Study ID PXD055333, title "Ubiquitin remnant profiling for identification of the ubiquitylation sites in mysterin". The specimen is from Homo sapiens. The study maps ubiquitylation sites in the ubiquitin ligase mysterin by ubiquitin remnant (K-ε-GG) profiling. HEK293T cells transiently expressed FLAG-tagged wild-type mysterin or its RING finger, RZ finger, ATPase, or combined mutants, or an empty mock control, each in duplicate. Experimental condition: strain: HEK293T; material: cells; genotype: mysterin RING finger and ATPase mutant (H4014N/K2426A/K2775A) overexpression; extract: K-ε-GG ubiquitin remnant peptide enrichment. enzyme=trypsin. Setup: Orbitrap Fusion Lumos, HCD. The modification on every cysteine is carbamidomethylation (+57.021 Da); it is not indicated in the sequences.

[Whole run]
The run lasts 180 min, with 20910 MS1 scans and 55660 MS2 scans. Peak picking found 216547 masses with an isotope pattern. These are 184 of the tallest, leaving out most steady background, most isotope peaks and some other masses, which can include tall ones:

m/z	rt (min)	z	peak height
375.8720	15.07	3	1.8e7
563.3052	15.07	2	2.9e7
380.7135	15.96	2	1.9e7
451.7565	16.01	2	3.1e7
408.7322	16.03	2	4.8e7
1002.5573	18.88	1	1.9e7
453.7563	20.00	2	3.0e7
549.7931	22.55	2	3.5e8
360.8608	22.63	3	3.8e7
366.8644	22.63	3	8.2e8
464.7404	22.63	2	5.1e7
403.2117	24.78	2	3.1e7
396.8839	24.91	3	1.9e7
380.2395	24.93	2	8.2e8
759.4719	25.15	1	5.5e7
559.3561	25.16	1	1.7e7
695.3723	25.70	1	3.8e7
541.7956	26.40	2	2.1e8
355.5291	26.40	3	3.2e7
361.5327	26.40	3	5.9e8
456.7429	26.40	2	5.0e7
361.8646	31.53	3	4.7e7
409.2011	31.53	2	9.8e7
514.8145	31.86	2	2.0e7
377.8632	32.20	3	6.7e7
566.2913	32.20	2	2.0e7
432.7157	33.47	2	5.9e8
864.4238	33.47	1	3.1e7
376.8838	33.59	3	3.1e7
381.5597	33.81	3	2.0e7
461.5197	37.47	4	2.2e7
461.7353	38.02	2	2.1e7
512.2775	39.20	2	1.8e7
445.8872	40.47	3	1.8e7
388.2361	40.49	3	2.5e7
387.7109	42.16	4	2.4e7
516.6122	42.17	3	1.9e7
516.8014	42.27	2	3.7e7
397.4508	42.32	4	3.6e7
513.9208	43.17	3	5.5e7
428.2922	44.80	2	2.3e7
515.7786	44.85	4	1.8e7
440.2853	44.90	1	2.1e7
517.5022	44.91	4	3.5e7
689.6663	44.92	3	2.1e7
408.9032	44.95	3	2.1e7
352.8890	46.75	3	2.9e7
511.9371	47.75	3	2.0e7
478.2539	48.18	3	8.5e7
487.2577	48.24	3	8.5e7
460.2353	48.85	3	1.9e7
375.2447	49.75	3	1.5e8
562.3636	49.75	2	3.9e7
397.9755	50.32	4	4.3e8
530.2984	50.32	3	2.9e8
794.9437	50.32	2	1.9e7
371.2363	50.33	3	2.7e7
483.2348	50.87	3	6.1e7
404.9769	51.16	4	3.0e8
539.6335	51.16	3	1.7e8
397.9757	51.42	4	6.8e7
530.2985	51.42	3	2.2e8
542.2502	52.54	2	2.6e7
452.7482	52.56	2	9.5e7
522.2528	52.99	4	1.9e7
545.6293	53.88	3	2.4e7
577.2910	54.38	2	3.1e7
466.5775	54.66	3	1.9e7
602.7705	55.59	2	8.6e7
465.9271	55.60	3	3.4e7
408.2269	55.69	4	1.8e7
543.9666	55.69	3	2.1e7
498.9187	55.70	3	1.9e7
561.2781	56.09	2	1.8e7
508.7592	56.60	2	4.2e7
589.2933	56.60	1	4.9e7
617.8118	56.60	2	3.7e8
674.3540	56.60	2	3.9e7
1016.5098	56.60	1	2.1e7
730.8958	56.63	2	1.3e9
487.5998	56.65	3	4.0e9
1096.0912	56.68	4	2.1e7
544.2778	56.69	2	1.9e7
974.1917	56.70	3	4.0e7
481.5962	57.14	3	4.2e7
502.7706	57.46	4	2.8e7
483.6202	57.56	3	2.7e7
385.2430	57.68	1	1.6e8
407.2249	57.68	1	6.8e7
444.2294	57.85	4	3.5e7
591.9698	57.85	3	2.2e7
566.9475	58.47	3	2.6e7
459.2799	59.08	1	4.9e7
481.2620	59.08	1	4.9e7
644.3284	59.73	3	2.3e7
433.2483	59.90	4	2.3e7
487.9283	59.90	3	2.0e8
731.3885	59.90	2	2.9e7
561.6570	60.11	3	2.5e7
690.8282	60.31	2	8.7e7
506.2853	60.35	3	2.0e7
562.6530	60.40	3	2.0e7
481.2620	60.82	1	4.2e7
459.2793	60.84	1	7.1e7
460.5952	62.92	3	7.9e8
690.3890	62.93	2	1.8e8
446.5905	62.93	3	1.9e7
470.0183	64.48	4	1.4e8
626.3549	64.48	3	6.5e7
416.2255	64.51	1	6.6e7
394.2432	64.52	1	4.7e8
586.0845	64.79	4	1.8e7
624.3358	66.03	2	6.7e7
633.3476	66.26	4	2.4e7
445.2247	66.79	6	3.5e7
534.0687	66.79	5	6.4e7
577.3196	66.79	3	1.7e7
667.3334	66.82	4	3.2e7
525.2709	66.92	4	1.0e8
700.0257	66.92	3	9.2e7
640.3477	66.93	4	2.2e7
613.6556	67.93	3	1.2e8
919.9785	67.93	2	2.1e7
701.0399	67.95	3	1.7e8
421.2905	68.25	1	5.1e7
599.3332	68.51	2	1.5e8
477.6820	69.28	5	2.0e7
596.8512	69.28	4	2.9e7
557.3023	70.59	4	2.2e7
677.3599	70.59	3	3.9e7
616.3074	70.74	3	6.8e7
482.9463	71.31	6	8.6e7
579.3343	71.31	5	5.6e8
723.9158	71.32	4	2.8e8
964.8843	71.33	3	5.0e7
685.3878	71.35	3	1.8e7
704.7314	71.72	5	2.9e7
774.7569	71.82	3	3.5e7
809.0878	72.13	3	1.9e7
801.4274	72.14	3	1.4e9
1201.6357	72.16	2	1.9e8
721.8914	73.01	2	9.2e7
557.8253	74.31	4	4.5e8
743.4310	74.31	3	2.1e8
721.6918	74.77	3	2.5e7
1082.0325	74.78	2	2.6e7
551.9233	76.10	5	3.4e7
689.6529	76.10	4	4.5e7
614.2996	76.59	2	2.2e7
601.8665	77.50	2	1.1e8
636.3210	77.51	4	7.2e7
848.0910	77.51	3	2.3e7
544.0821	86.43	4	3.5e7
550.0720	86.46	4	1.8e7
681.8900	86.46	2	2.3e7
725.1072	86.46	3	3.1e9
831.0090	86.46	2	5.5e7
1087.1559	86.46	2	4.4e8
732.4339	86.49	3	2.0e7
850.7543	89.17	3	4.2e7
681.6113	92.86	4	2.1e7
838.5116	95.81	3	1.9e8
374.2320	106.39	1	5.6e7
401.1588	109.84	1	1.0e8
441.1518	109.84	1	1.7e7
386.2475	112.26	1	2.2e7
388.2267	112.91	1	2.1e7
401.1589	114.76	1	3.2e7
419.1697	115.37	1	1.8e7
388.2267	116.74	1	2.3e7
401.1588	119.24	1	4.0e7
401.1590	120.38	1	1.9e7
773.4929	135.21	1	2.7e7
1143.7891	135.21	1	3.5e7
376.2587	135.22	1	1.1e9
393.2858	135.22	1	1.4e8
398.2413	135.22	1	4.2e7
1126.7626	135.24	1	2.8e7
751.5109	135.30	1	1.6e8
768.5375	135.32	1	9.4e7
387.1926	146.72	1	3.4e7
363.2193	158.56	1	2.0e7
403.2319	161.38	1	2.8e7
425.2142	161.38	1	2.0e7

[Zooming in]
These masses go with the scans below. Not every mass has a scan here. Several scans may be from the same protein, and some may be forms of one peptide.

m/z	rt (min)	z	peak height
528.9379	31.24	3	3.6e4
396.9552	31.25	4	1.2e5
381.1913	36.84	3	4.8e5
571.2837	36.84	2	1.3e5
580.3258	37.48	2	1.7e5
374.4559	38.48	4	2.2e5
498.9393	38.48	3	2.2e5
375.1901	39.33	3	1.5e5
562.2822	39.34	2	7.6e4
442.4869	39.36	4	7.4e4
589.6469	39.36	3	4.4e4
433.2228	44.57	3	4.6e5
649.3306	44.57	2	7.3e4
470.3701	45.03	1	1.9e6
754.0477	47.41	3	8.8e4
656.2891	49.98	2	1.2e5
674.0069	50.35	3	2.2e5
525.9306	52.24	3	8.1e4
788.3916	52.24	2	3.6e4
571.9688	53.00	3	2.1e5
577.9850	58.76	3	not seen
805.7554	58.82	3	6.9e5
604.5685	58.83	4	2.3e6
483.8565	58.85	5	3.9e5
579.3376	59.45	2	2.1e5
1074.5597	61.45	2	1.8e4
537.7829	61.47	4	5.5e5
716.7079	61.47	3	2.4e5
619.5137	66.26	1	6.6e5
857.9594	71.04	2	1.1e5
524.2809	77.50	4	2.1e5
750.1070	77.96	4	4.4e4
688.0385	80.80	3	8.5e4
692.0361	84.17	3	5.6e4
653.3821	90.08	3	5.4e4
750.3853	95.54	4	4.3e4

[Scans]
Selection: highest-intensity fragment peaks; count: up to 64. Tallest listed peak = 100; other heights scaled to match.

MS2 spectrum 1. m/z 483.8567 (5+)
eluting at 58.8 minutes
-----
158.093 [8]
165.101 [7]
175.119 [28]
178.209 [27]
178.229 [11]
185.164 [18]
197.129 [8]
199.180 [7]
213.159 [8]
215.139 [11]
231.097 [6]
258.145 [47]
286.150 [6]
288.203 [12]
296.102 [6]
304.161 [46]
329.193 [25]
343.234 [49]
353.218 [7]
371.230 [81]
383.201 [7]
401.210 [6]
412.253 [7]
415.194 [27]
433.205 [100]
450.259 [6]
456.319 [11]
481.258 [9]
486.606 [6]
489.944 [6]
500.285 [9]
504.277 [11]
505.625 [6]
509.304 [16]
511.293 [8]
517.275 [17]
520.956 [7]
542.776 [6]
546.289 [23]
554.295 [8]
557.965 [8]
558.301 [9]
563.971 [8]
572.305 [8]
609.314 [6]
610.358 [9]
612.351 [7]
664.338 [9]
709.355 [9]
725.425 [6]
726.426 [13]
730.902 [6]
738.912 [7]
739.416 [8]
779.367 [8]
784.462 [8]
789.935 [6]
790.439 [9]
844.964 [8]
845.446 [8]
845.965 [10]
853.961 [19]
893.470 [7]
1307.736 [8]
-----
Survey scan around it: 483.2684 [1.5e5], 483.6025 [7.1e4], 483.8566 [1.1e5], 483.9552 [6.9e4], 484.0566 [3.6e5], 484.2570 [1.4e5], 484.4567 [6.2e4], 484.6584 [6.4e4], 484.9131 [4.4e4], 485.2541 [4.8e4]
Interpreted peaks: y1 175.119, y2 304.161, y3 433.205, y4 546.289, y5 709.355, b3 401.210, b4 500.285, b11^3 450.259, b12^2 738.912, b14^2 853.961, y1-NH3 158.093, y2-H2O 286.150, y3-H2O 415.194, b3-H2O 383.201, b14-H2O^2 844.964, b14-NH3^2 845.446, int LKE-H2O 353.218, int LKE 371.230, b12^2+i 739.416
Possible peptides: {"GTK[GG]VILHLKEDQTEYLEER": 0.99}

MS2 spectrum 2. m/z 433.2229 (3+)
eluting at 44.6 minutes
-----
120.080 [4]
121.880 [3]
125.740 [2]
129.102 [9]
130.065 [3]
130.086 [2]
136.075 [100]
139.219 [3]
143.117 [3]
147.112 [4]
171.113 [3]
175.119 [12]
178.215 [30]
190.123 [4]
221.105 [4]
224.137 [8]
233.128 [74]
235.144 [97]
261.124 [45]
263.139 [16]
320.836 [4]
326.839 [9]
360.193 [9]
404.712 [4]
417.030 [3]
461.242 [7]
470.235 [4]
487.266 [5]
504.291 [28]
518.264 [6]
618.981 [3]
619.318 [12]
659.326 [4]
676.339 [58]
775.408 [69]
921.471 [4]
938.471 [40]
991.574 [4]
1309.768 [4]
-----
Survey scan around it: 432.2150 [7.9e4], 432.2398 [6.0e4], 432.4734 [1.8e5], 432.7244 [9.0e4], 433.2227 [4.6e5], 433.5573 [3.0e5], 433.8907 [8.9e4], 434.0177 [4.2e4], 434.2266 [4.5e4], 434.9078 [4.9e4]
Interpreted peaks: y1 175.119, y3 504.291, y4 619.318, y5 676.339, y6 775.408, y7 938.471, y8^2 518.264, b2 263.139, b3 360.193, y3-NH3 487.266, a2 235.144, int PY-CO 233.128, int PY 261.124, immonium Y 136.075
Possible peptides: {"YVPYVGDSK[GG]R": 0.99}

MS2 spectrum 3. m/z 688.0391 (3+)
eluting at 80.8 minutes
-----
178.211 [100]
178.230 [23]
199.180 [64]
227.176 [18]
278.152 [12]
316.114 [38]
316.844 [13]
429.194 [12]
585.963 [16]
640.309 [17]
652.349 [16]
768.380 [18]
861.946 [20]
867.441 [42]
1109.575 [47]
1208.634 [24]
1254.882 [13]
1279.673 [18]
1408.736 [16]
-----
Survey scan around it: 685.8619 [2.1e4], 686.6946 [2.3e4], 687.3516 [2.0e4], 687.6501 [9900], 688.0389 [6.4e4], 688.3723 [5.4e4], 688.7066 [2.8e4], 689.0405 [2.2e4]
Interpreted peaks: y2 278.152, y5 640.309, y6 768.380, y7 867.441, y8 1109.575, y9 1208.634, y10 1279.673, b2 227.176, a2 199.180, int DEA 316.114, int LDEA 429.194
Possible peptides: {"LLDEAIQAVK[GG]VQSFQMK": 0.99}

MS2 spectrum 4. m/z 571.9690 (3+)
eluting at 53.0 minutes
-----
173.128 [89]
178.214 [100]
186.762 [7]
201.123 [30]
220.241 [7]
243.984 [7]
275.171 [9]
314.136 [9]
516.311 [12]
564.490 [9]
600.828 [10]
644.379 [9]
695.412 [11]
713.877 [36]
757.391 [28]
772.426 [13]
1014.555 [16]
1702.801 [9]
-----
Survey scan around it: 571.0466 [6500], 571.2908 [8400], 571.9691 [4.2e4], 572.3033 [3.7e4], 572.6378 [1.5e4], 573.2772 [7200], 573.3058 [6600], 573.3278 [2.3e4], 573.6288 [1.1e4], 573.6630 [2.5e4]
Interpreted peaks: y2 275.171, y4 516.311, y5 644.379, y6 772.426, y7 1014.555, y8^2 600.828, y10^2 713.877, y11^2 757.391, b2 201.123, a2 173.128, int SPE 314.136
Possible peptides: {"SISPEWK[GG]QQLQQK": 0.99}

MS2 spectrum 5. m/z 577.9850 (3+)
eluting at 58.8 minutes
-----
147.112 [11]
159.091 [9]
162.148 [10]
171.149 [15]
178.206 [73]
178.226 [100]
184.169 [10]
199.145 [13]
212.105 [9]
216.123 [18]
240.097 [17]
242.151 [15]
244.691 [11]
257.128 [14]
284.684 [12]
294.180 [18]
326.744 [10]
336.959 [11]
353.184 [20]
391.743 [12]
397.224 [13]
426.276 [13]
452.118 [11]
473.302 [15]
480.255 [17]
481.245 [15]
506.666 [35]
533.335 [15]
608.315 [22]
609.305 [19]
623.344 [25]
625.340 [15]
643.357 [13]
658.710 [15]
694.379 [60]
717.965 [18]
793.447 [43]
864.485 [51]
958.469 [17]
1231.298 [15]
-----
Interpreted peaks: y1 147.112, y2 294.180, y5 623.344, y6 694.379, y7 793.447, y7^2 397.224, y8 864.485, b2 257.128, b2-NH3 240.097, b3-NH3 353.184, b4-H2O 480.255, b4-NH3 481.245, b5-H2O 608.315, b5-NH3 609.305, int QL 242.151
Possible peptides: {"QQLQQK[GG]AVASEIFK": 0.99}

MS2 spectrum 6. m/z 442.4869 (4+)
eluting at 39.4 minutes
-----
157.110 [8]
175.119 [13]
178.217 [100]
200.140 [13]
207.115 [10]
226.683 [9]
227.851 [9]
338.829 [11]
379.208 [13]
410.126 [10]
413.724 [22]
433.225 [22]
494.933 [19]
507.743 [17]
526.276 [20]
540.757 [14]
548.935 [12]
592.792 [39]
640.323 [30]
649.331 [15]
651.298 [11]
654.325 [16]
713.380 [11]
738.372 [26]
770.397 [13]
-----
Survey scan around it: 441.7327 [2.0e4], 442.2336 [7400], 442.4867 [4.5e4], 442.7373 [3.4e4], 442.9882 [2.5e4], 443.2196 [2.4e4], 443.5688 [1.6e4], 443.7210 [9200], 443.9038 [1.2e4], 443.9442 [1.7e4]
Interpreted peaks: y1 175.119, y8^2 507.743, y8^3 338.829, y10^2 592.792, y11^2 649.331, y11^3 433.225, y12^2 770.397, y1-H2O 157.110, y11-H2O^2 640.323, a2 200.140
Possible peptides: {"NLK[GG]LGIHEDSTNRR": 0.90}

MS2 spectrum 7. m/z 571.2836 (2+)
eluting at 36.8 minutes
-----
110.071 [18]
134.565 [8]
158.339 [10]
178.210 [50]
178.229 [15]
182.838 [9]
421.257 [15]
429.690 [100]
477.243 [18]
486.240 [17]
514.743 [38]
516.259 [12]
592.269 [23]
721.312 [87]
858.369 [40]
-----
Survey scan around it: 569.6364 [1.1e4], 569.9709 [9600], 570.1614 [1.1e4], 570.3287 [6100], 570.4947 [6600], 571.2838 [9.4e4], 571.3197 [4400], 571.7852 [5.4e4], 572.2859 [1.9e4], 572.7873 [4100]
Interpreted peaks: y4 477.243, y5 592.269, y6 721.312, y7 858.369, y7^2 429.690, y9^2 514.743, b4 421.257, immonium H 110.071
Possible peptides: {"LGIHEDSTNR": 0.99}

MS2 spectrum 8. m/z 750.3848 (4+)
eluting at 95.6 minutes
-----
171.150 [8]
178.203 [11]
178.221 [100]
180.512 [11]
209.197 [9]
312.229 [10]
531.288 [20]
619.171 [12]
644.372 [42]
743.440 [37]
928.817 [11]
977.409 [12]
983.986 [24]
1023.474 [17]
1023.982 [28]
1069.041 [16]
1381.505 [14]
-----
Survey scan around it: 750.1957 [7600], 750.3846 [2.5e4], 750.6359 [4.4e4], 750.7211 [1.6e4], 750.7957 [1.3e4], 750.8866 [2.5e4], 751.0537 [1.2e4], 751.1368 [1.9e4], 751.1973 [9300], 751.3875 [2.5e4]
Interpreted peaks: y4 531.288, y5 644.372, y6 743.440, b3 312.229, b16^2 1023.474, a2 171.150, b16^2+i 1023.982
Possible peptides: {"VVIIK[GG]NMFHPMDFEDDPLVLNEIR": 0.60}

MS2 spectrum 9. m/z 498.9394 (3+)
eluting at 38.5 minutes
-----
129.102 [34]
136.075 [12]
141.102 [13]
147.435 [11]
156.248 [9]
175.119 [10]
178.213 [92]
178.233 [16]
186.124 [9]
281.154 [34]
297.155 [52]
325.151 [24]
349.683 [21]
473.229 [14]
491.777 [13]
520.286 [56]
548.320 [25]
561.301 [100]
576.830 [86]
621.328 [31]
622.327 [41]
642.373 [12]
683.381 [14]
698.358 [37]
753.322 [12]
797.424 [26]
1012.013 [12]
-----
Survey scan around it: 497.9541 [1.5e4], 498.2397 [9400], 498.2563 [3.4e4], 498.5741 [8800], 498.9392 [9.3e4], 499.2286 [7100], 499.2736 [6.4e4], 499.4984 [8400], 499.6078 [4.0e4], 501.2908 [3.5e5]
Interpreted peaks: y1 175.119, y5 561.301, y5^2 281.154, y6 698.358, y6^2 349.683, y7 797.424, y8^2 520.286, y9^2 576.830, y12^2 683.381, b4-H2O 325.151
Possible peptides: {"EGGVLK[GG]VHPTSTR": 0.99}

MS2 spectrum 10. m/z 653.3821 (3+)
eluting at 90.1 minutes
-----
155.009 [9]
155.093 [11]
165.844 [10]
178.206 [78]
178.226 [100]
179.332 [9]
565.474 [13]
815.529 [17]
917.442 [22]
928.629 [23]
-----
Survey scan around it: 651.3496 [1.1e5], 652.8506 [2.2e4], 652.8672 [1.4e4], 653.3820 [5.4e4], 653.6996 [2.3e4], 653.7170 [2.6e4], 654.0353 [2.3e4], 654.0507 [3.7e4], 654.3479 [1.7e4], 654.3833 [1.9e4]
Interpreted peaks: y6 815.529, y7 928.629, b8 917.442
Possible peptides: {"IPVDTYNNILTVLK[GG]LK": 0.55, "IPVDTYNNILTVLKLK[GG]": 0.05}
Too few site-determining ions to place the modification firmly.

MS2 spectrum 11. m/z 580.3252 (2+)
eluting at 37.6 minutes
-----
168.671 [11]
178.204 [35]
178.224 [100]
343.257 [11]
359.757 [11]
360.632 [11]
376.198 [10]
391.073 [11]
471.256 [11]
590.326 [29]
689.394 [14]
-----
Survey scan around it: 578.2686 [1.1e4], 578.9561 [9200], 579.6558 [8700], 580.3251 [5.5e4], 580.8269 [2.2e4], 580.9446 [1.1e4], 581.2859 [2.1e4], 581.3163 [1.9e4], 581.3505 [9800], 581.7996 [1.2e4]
Interpreted peaks: y3 376.198, y5 590.326, y6 689.394, b3 471.256
Possible peptides: {"VEK[GG]VTISNR": 0.90}

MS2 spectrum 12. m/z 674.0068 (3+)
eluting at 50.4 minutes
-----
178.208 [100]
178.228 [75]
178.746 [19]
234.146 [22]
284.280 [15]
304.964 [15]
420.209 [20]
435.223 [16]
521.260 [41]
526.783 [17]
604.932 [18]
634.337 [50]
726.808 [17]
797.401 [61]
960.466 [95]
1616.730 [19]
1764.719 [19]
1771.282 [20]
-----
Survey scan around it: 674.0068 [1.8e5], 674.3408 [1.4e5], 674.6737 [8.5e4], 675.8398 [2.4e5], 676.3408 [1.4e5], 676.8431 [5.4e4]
Interpreted peaks: y2 234.146, y4 420.209, y5 521.260, y6 634.337, y7 797.401, y8 960.466, int YITG 435.223
Possible peptides: {"MK[GG]ETQKSIYYITGESK": 0.50, "MKETQK[GG]SIYYITGESK": 0.40}
Too few site-determining ions to place the modification firmly.

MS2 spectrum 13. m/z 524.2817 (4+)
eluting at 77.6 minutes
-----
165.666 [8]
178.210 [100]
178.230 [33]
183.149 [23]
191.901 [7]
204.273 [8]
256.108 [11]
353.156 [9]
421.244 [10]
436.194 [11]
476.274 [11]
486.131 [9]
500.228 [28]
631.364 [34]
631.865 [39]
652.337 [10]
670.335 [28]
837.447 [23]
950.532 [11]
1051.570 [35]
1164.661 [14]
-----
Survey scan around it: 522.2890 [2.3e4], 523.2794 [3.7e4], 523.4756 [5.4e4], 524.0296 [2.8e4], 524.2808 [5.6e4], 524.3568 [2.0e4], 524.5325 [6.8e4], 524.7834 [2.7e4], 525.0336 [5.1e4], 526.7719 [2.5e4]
Interpreted peaks: y6 837.447, y7 950.532, y8 1051.570, y9 1164.661, y10^2 631.364, y10^3 421.244, b3 353.156, b4 500.228, b6 670.335, y10^2+i 631.865
Possible peptides: {"HSQFIGYPITLYLEKER": 0.50, "HSQFLGYPITLYLEKER": 0.50}
These differ only by I and L, which have the same mass.

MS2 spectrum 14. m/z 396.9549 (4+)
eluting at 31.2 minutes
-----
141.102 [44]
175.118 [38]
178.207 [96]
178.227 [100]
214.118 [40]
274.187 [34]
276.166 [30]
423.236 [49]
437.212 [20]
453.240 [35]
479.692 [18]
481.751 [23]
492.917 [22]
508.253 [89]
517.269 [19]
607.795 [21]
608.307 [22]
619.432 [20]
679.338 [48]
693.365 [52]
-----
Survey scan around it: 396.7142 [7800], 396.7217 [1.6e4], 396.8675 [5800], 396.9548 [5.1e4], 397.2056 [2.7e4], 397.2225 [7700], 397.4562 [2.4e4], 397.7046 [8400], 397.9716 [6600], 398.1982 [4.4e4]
Interpreted peaks: y1 175.118, y2 276.166, y3 423.236, y10^2 607.795, b3 508.253, b7^2 481.751, b8^2 517.269, b10^3 437.212
Possible peptides: {"K[GG]QHRPSNAEFTR": 0.99}

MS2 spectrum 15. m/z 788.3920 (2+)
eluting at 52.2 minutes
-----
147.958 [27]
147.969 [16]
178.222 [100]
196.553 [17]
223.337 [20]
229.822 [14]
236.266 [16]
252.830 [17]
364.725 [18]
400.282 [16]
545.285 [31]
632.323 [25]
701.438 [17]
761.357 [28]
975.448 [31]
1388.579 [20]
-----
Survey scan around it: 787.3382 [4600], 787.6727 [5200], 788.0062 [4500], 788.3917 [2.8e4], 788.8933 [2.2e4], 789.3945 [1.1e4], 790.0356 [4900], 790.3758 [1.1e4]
Interpreted peaks: y4 545.285, y5 632.323, y6 761.357, y8 975.448
Possible peptides: {"SLASK[GG]DVESPSWR": 0.90}

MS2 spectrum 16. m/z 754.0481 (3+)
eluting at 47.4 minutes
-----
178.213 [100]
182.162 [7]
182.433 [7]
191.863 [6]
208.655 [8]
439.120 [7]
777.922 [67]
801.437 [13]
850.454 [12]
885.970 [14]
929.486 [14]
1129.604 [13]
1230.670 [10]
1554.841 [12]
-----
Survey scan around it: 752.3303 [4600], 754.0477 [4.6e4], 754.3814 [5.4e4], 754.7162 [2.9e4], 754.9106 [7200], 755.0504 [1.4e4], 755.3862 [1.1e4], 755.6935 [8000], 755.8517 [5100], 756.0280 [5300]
Interpreted peaks: y5 801.437, y6 929.486, y8 1129.604, y9 1230.670, y13 1554.841, y13^2 777.922
Possible peptides: {"SASSSAAGSPGGLTSLQQQK[GG]QR": 0.60}

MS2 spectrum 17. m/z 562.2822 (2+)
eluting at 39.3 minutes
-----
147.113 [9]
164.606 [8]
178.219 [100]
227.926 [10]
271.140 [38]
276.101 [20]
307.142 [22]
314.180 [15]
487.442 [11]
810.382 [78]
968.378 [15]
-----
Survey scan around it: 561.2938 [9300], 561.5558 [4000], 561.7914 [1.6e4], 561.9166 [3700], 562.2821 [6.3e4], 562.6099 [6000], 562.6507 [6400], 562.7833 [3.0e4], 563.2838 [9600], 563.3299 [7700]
Interpreted peaks: y1 147.113, y2 307.142, y6 810.382, b2 314.180
Possible peptides: {"AK[GG]FENLCK": 0.90}

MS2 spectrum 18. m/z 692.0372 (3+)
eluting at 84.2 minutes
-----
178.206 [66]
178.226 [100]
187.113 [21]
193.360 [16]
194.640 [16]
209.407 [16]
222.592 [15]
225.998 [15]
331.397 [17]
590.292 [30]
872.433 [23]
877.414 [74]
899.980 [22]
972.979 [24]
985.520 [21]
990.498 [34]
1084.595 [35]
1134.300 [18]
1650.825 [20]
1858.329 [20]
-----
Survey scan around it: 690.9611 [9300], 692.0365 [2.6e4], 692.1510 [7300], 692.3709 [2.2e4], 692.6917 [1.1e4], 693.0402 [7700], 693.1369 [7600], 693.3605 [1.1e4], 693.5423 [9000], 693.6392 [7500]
Interpreted peaks: y5 590.292, y7 877.414, y8 990.498, b8 872.433, b9 985.520, b10 1084.595
Possible peptides: {"SSAGLDK[GG]VIVLWTANTER": 0.90}

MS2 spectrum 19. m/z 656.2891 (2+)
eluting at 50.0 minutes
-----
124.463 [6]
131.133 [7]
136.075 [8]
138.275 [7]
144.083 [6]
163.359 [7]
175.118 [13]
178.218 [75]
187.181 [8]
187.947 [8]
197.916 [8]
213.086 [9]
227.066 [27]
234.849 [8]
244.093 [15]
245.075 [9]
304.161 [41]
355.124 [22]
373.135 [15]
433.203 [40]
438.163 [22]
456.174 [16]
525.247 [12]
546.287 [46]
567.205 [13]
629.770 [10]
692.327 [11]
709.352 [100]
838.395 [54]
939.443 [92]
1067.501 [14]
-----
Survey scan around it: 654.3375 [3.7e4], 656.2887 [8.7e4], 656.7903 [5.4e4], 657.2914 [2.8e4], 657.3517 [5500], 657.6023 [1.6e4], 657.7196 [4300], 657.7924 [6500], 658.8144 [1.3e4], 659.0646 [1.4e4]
Against scan 1, the neutral mass is about 1103.68 Da lighter. Shared peaks include that scan's y1, y2, y3, y4 and y5.
Interpreted peaks: y1 175.118, y2 304.161, y3 433.203, y4 546.287, y5 709.352, y6 838.395, y7 939.443, y8 1067.501, b2 245.075, b3 373.135, y5-NH3 692.327, y8-H2O^2 525.247, b2-H2O 227.066, b3-H2O 355.124, b4-H2O 456.174, int DQ 244.093, immonium Y 136.075
Possible peptides: {"EDQTEYLEER": 0.99}

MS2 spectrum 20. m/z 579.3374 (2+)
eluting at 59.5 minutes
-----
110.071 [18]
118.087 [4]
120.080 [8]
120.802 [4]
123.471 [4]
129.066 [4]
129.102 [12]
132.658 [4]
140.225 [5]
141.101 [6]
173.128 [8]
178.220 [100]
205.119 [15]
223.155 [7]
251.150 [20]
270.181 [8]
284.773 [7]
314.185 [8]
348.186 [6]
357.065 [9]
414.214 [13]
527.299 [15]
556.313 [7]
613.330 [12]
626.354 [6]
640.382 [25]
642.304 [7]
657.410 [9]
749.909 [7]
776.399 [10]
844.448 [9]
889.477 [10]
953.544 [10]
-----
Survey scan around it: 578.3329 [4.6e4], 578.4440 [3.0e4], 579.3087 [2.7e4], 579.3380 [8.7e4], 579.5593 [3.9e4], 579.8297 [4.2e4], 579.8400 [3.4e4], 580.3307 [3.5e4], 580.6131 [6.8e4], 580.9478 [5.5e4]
Interpreted peaks: y1 118.087, y2 205.119, b2 251.150, b3 414.214, b4 527.299, b5 640.382, b7 953.544, a2 223.155, immonium H 110.071
Possible peptides: {"HLYILK[GG]ASV": 0.99}

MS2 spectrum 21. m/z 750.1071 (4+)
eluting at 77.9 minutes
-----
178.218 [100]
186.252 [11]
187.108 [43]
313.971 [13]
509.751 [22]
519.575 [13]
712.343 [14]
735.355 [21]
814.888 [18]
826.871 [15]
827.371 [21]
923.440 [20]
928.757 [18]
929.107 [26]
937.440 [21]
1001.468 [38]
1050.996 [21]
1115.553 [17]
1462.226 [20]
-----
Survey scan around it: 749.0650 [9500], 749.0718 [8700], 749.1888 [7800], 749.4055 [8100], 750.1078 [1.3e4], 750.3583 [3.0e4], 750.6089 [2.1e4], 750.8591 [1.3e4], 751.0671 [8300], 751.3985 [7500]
Interpreted peaks: y4 735.355, y6^2 509.751, y11^2 814.888, y14^2 1001.468, y15^2 1050.996, a2 187.108
Possible peptides: {"DVPNETLQVEEDDRPELPWWK[GG]CK": 0.50, "DVPNETLQVEEDDRPELPWWKCK[GG]": 0.10}
Too few site-determining ions to place the modification firmly.

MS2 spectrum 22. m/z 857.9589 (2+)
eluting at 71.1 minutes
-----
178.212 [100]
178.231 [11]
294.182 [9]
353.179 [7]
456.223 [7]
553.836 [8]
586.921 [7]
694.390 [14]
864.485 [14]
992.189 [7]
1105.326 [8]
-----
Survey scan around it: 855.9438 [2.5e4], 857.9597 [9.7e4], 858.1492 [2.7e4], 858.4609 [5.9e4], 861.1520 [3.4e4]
Compared with scan 5, the neutral mass is about 17.03 Da lighter. Recurring here: that scan's y2, y6 and y8.
Interpreted peaks: y2 294.182, y6 694.390, y8 864.485, b3 353.179
Possible peptides: {"[Gln->pyro-Glu]-QQLQQK[GG]AVASEIFK": 0.90}

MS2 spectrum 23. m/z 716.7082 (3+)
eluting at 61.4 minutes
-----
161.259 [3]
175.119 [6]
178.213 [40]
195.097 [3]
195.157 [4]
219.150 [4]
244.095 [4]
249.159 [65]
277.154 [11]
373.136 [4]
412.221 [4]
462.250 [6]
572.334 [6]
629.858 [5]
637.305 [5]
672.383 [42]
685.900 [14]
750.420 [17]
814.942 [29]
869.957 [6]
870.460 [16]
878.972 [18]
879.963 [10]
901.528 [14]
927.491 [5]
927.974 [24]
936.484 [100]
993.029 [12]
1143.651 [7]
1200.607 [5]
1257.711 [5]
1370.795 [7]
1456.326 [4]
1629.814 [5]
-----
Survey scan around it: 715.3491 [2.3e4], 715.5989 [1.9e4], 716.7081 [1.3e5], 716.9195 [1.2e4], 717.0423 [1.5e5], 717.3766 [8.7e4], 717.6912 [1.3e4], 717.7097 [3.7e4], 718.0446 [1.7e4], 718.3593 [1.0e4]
Interpreted peaks: y1 175.119, y3 462.250, y5 672.383, y7 901.528, y8^2 572.334, y9 1257.711, y10 1370.795, y10^2 685.900, y11^2 750.420, y12^2 814.942, y13^2 878.972, y14^2 936.484, y15^2 993.029, b2 277.154, y13-NH3^2 870.460, b14-H2O^2 927.974, a2 249.159, int DQ 244.095, int DQE 373.136
Possible peptides: {"YIDQEELNK[GG]TKPIWTR": 0.95}

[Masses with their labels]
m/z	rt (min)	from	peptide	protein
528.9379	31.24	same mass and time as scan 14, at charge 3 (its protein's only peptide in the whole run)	K[GG]QHRPSNAEFTR	SLX4IP (rests on one peptide)
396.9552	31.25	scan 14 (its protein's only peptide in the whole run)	K[GG]QHRPSNAEFTR	SLX4IP (rests on one peptide)
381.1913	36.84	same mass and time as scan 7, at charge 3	LGIHEDSTNR	HSP90AB1
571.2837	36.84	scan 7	LGIHEDSTNR	HSP90AB1
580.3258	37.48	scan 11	VEK[GG]VTISNR	HSP90AB1 (or a close relative)
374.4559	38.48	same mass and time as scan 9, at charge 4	EGGVLK[GG]VHPTSTR	ISYNA1
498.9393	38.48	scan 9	EGGVLK[GG]VHPTSTR	ISYNA1
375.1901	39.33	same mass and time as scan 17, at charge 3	AK[GG]FENLCK	HSP90AB1 (or a close relative)
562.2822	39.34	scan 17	AK[GG]FENLCK	HSP90AB1 (or a close relative)
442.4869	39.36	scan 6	NLK[GG]LGIHEDSTNRR	HSP90AB1
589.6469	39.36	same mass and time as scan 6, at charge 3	NLK[GG]LGIHEDSTNRR	HSP90AB1
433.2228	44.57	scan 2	YVPYVGDSK[GG]R	ISYNA1
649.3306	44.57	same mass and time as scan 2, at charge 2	YVPYVGDSK[GG]R	ISYNA1
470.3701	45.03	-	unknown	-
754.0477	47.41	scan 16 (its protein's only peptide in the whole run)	SASSSAAGSPGGLTSLQQQK[GG]QR (uncertain)	VPS37A, if the peptide is right (rests on one peptide)
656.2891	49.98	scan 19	EDQTEYLEER	HSP90AB1 (or a close relative)
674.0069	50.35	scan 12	MK[GG]ETQKSIYYITGESK (site uncertain)	HSP90AB1
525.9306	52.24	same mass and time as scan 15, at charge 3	SLASK[GG]DVESPSWR	MYO1C
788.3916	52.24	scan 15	SLASK[GG]DVESPSWR	MYO1C
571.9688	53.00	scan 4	SISPEWK[GG]QQLQQK	MYO1C
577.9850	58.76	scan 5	QQLQQK[GG]AVASEIFK	MYO1C
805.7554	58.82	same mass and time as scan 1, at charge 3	GTK[GG]VILHLKEDQTEYLEER	HSP90AB1 (or a close relative)
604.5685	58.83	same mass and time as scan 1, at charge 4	GTK[GG]VILHLKEDQTEYLEER	HSP90AB1 (or a close relative)
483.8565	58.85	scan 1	GTK[GG]VILHLKEDQTEYLEER	HSP90AB1 (or a close relative)
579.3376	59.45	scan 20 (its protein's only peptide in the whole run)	HLYILK[GG]ASV	SLFN5 (rests on one peptide)
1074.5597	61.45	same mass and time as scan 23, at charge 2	YIDQEELNK[GG]TKPIWTR	HSP90AB1 (or a close relative)
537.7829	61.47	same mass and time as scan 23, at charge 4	YIDQEELNK[GG]TKPIWTR	HSP90AB1 (or a close relative)
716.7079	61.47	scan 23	YIDQEELNK[GG]TKPIWTR	HSP90AB1 (or a close relative)
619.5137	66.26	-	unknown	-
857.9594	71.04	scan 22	[Gln->pyro-Glu]-QQLQQK[GG]AVASEIFK	MYO1C
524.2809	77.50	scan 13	HSQFIGYPITLYLEKER (I or L uncertain)	HSP90AB1 (or a close relative)
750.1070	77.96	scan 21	DVPNETLQVEEDDRPELPWWK[GG]CK (only a guess)	IPO7, if the peptide is right
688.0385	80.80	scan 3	LLDEAIQAVK[GG]VQSFQMK	VPS35
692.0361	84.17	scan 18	SSAGLDK[GG]VIVLWTANTER	ISYNA1
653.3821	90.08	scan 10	IPVDTYNNILTVLK[GG]LK (uncertain)	VPS35, if the peptide is right
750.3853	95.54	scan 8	VVIIK[GG]NMFHPMDFEDDPLVLNEIR (uncertain)	HTATSF1, if the peptide is right

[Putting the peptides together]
- Scans 1, 6, 7, 11, 12, 13, 17, 19 and 23: 9 peptides of Heat shock protein HSP 90-beta (HSP90AB1, P08238). These scans cover residues 178-196, 205-221, 276-291, 436-449, 476-491, 558-565 and 575-583 of its 724 residues. 6 of the peptides could also come from a close relative.
- Scans 2, 9 and 18: 3 peptides of Inositol-3-phosphate synthase 1 (ISYNA1, Q9NPH2). These scans cover residues 35-47, 216-233 and 385-394 of its 558 residues.
- Scans 4, 5, 15 and 22: 3 peptides of Unconventional myosin-Ic (MYO1C, O00159). These scans cover residues 400-412 and 862-882 of its 1063 residues.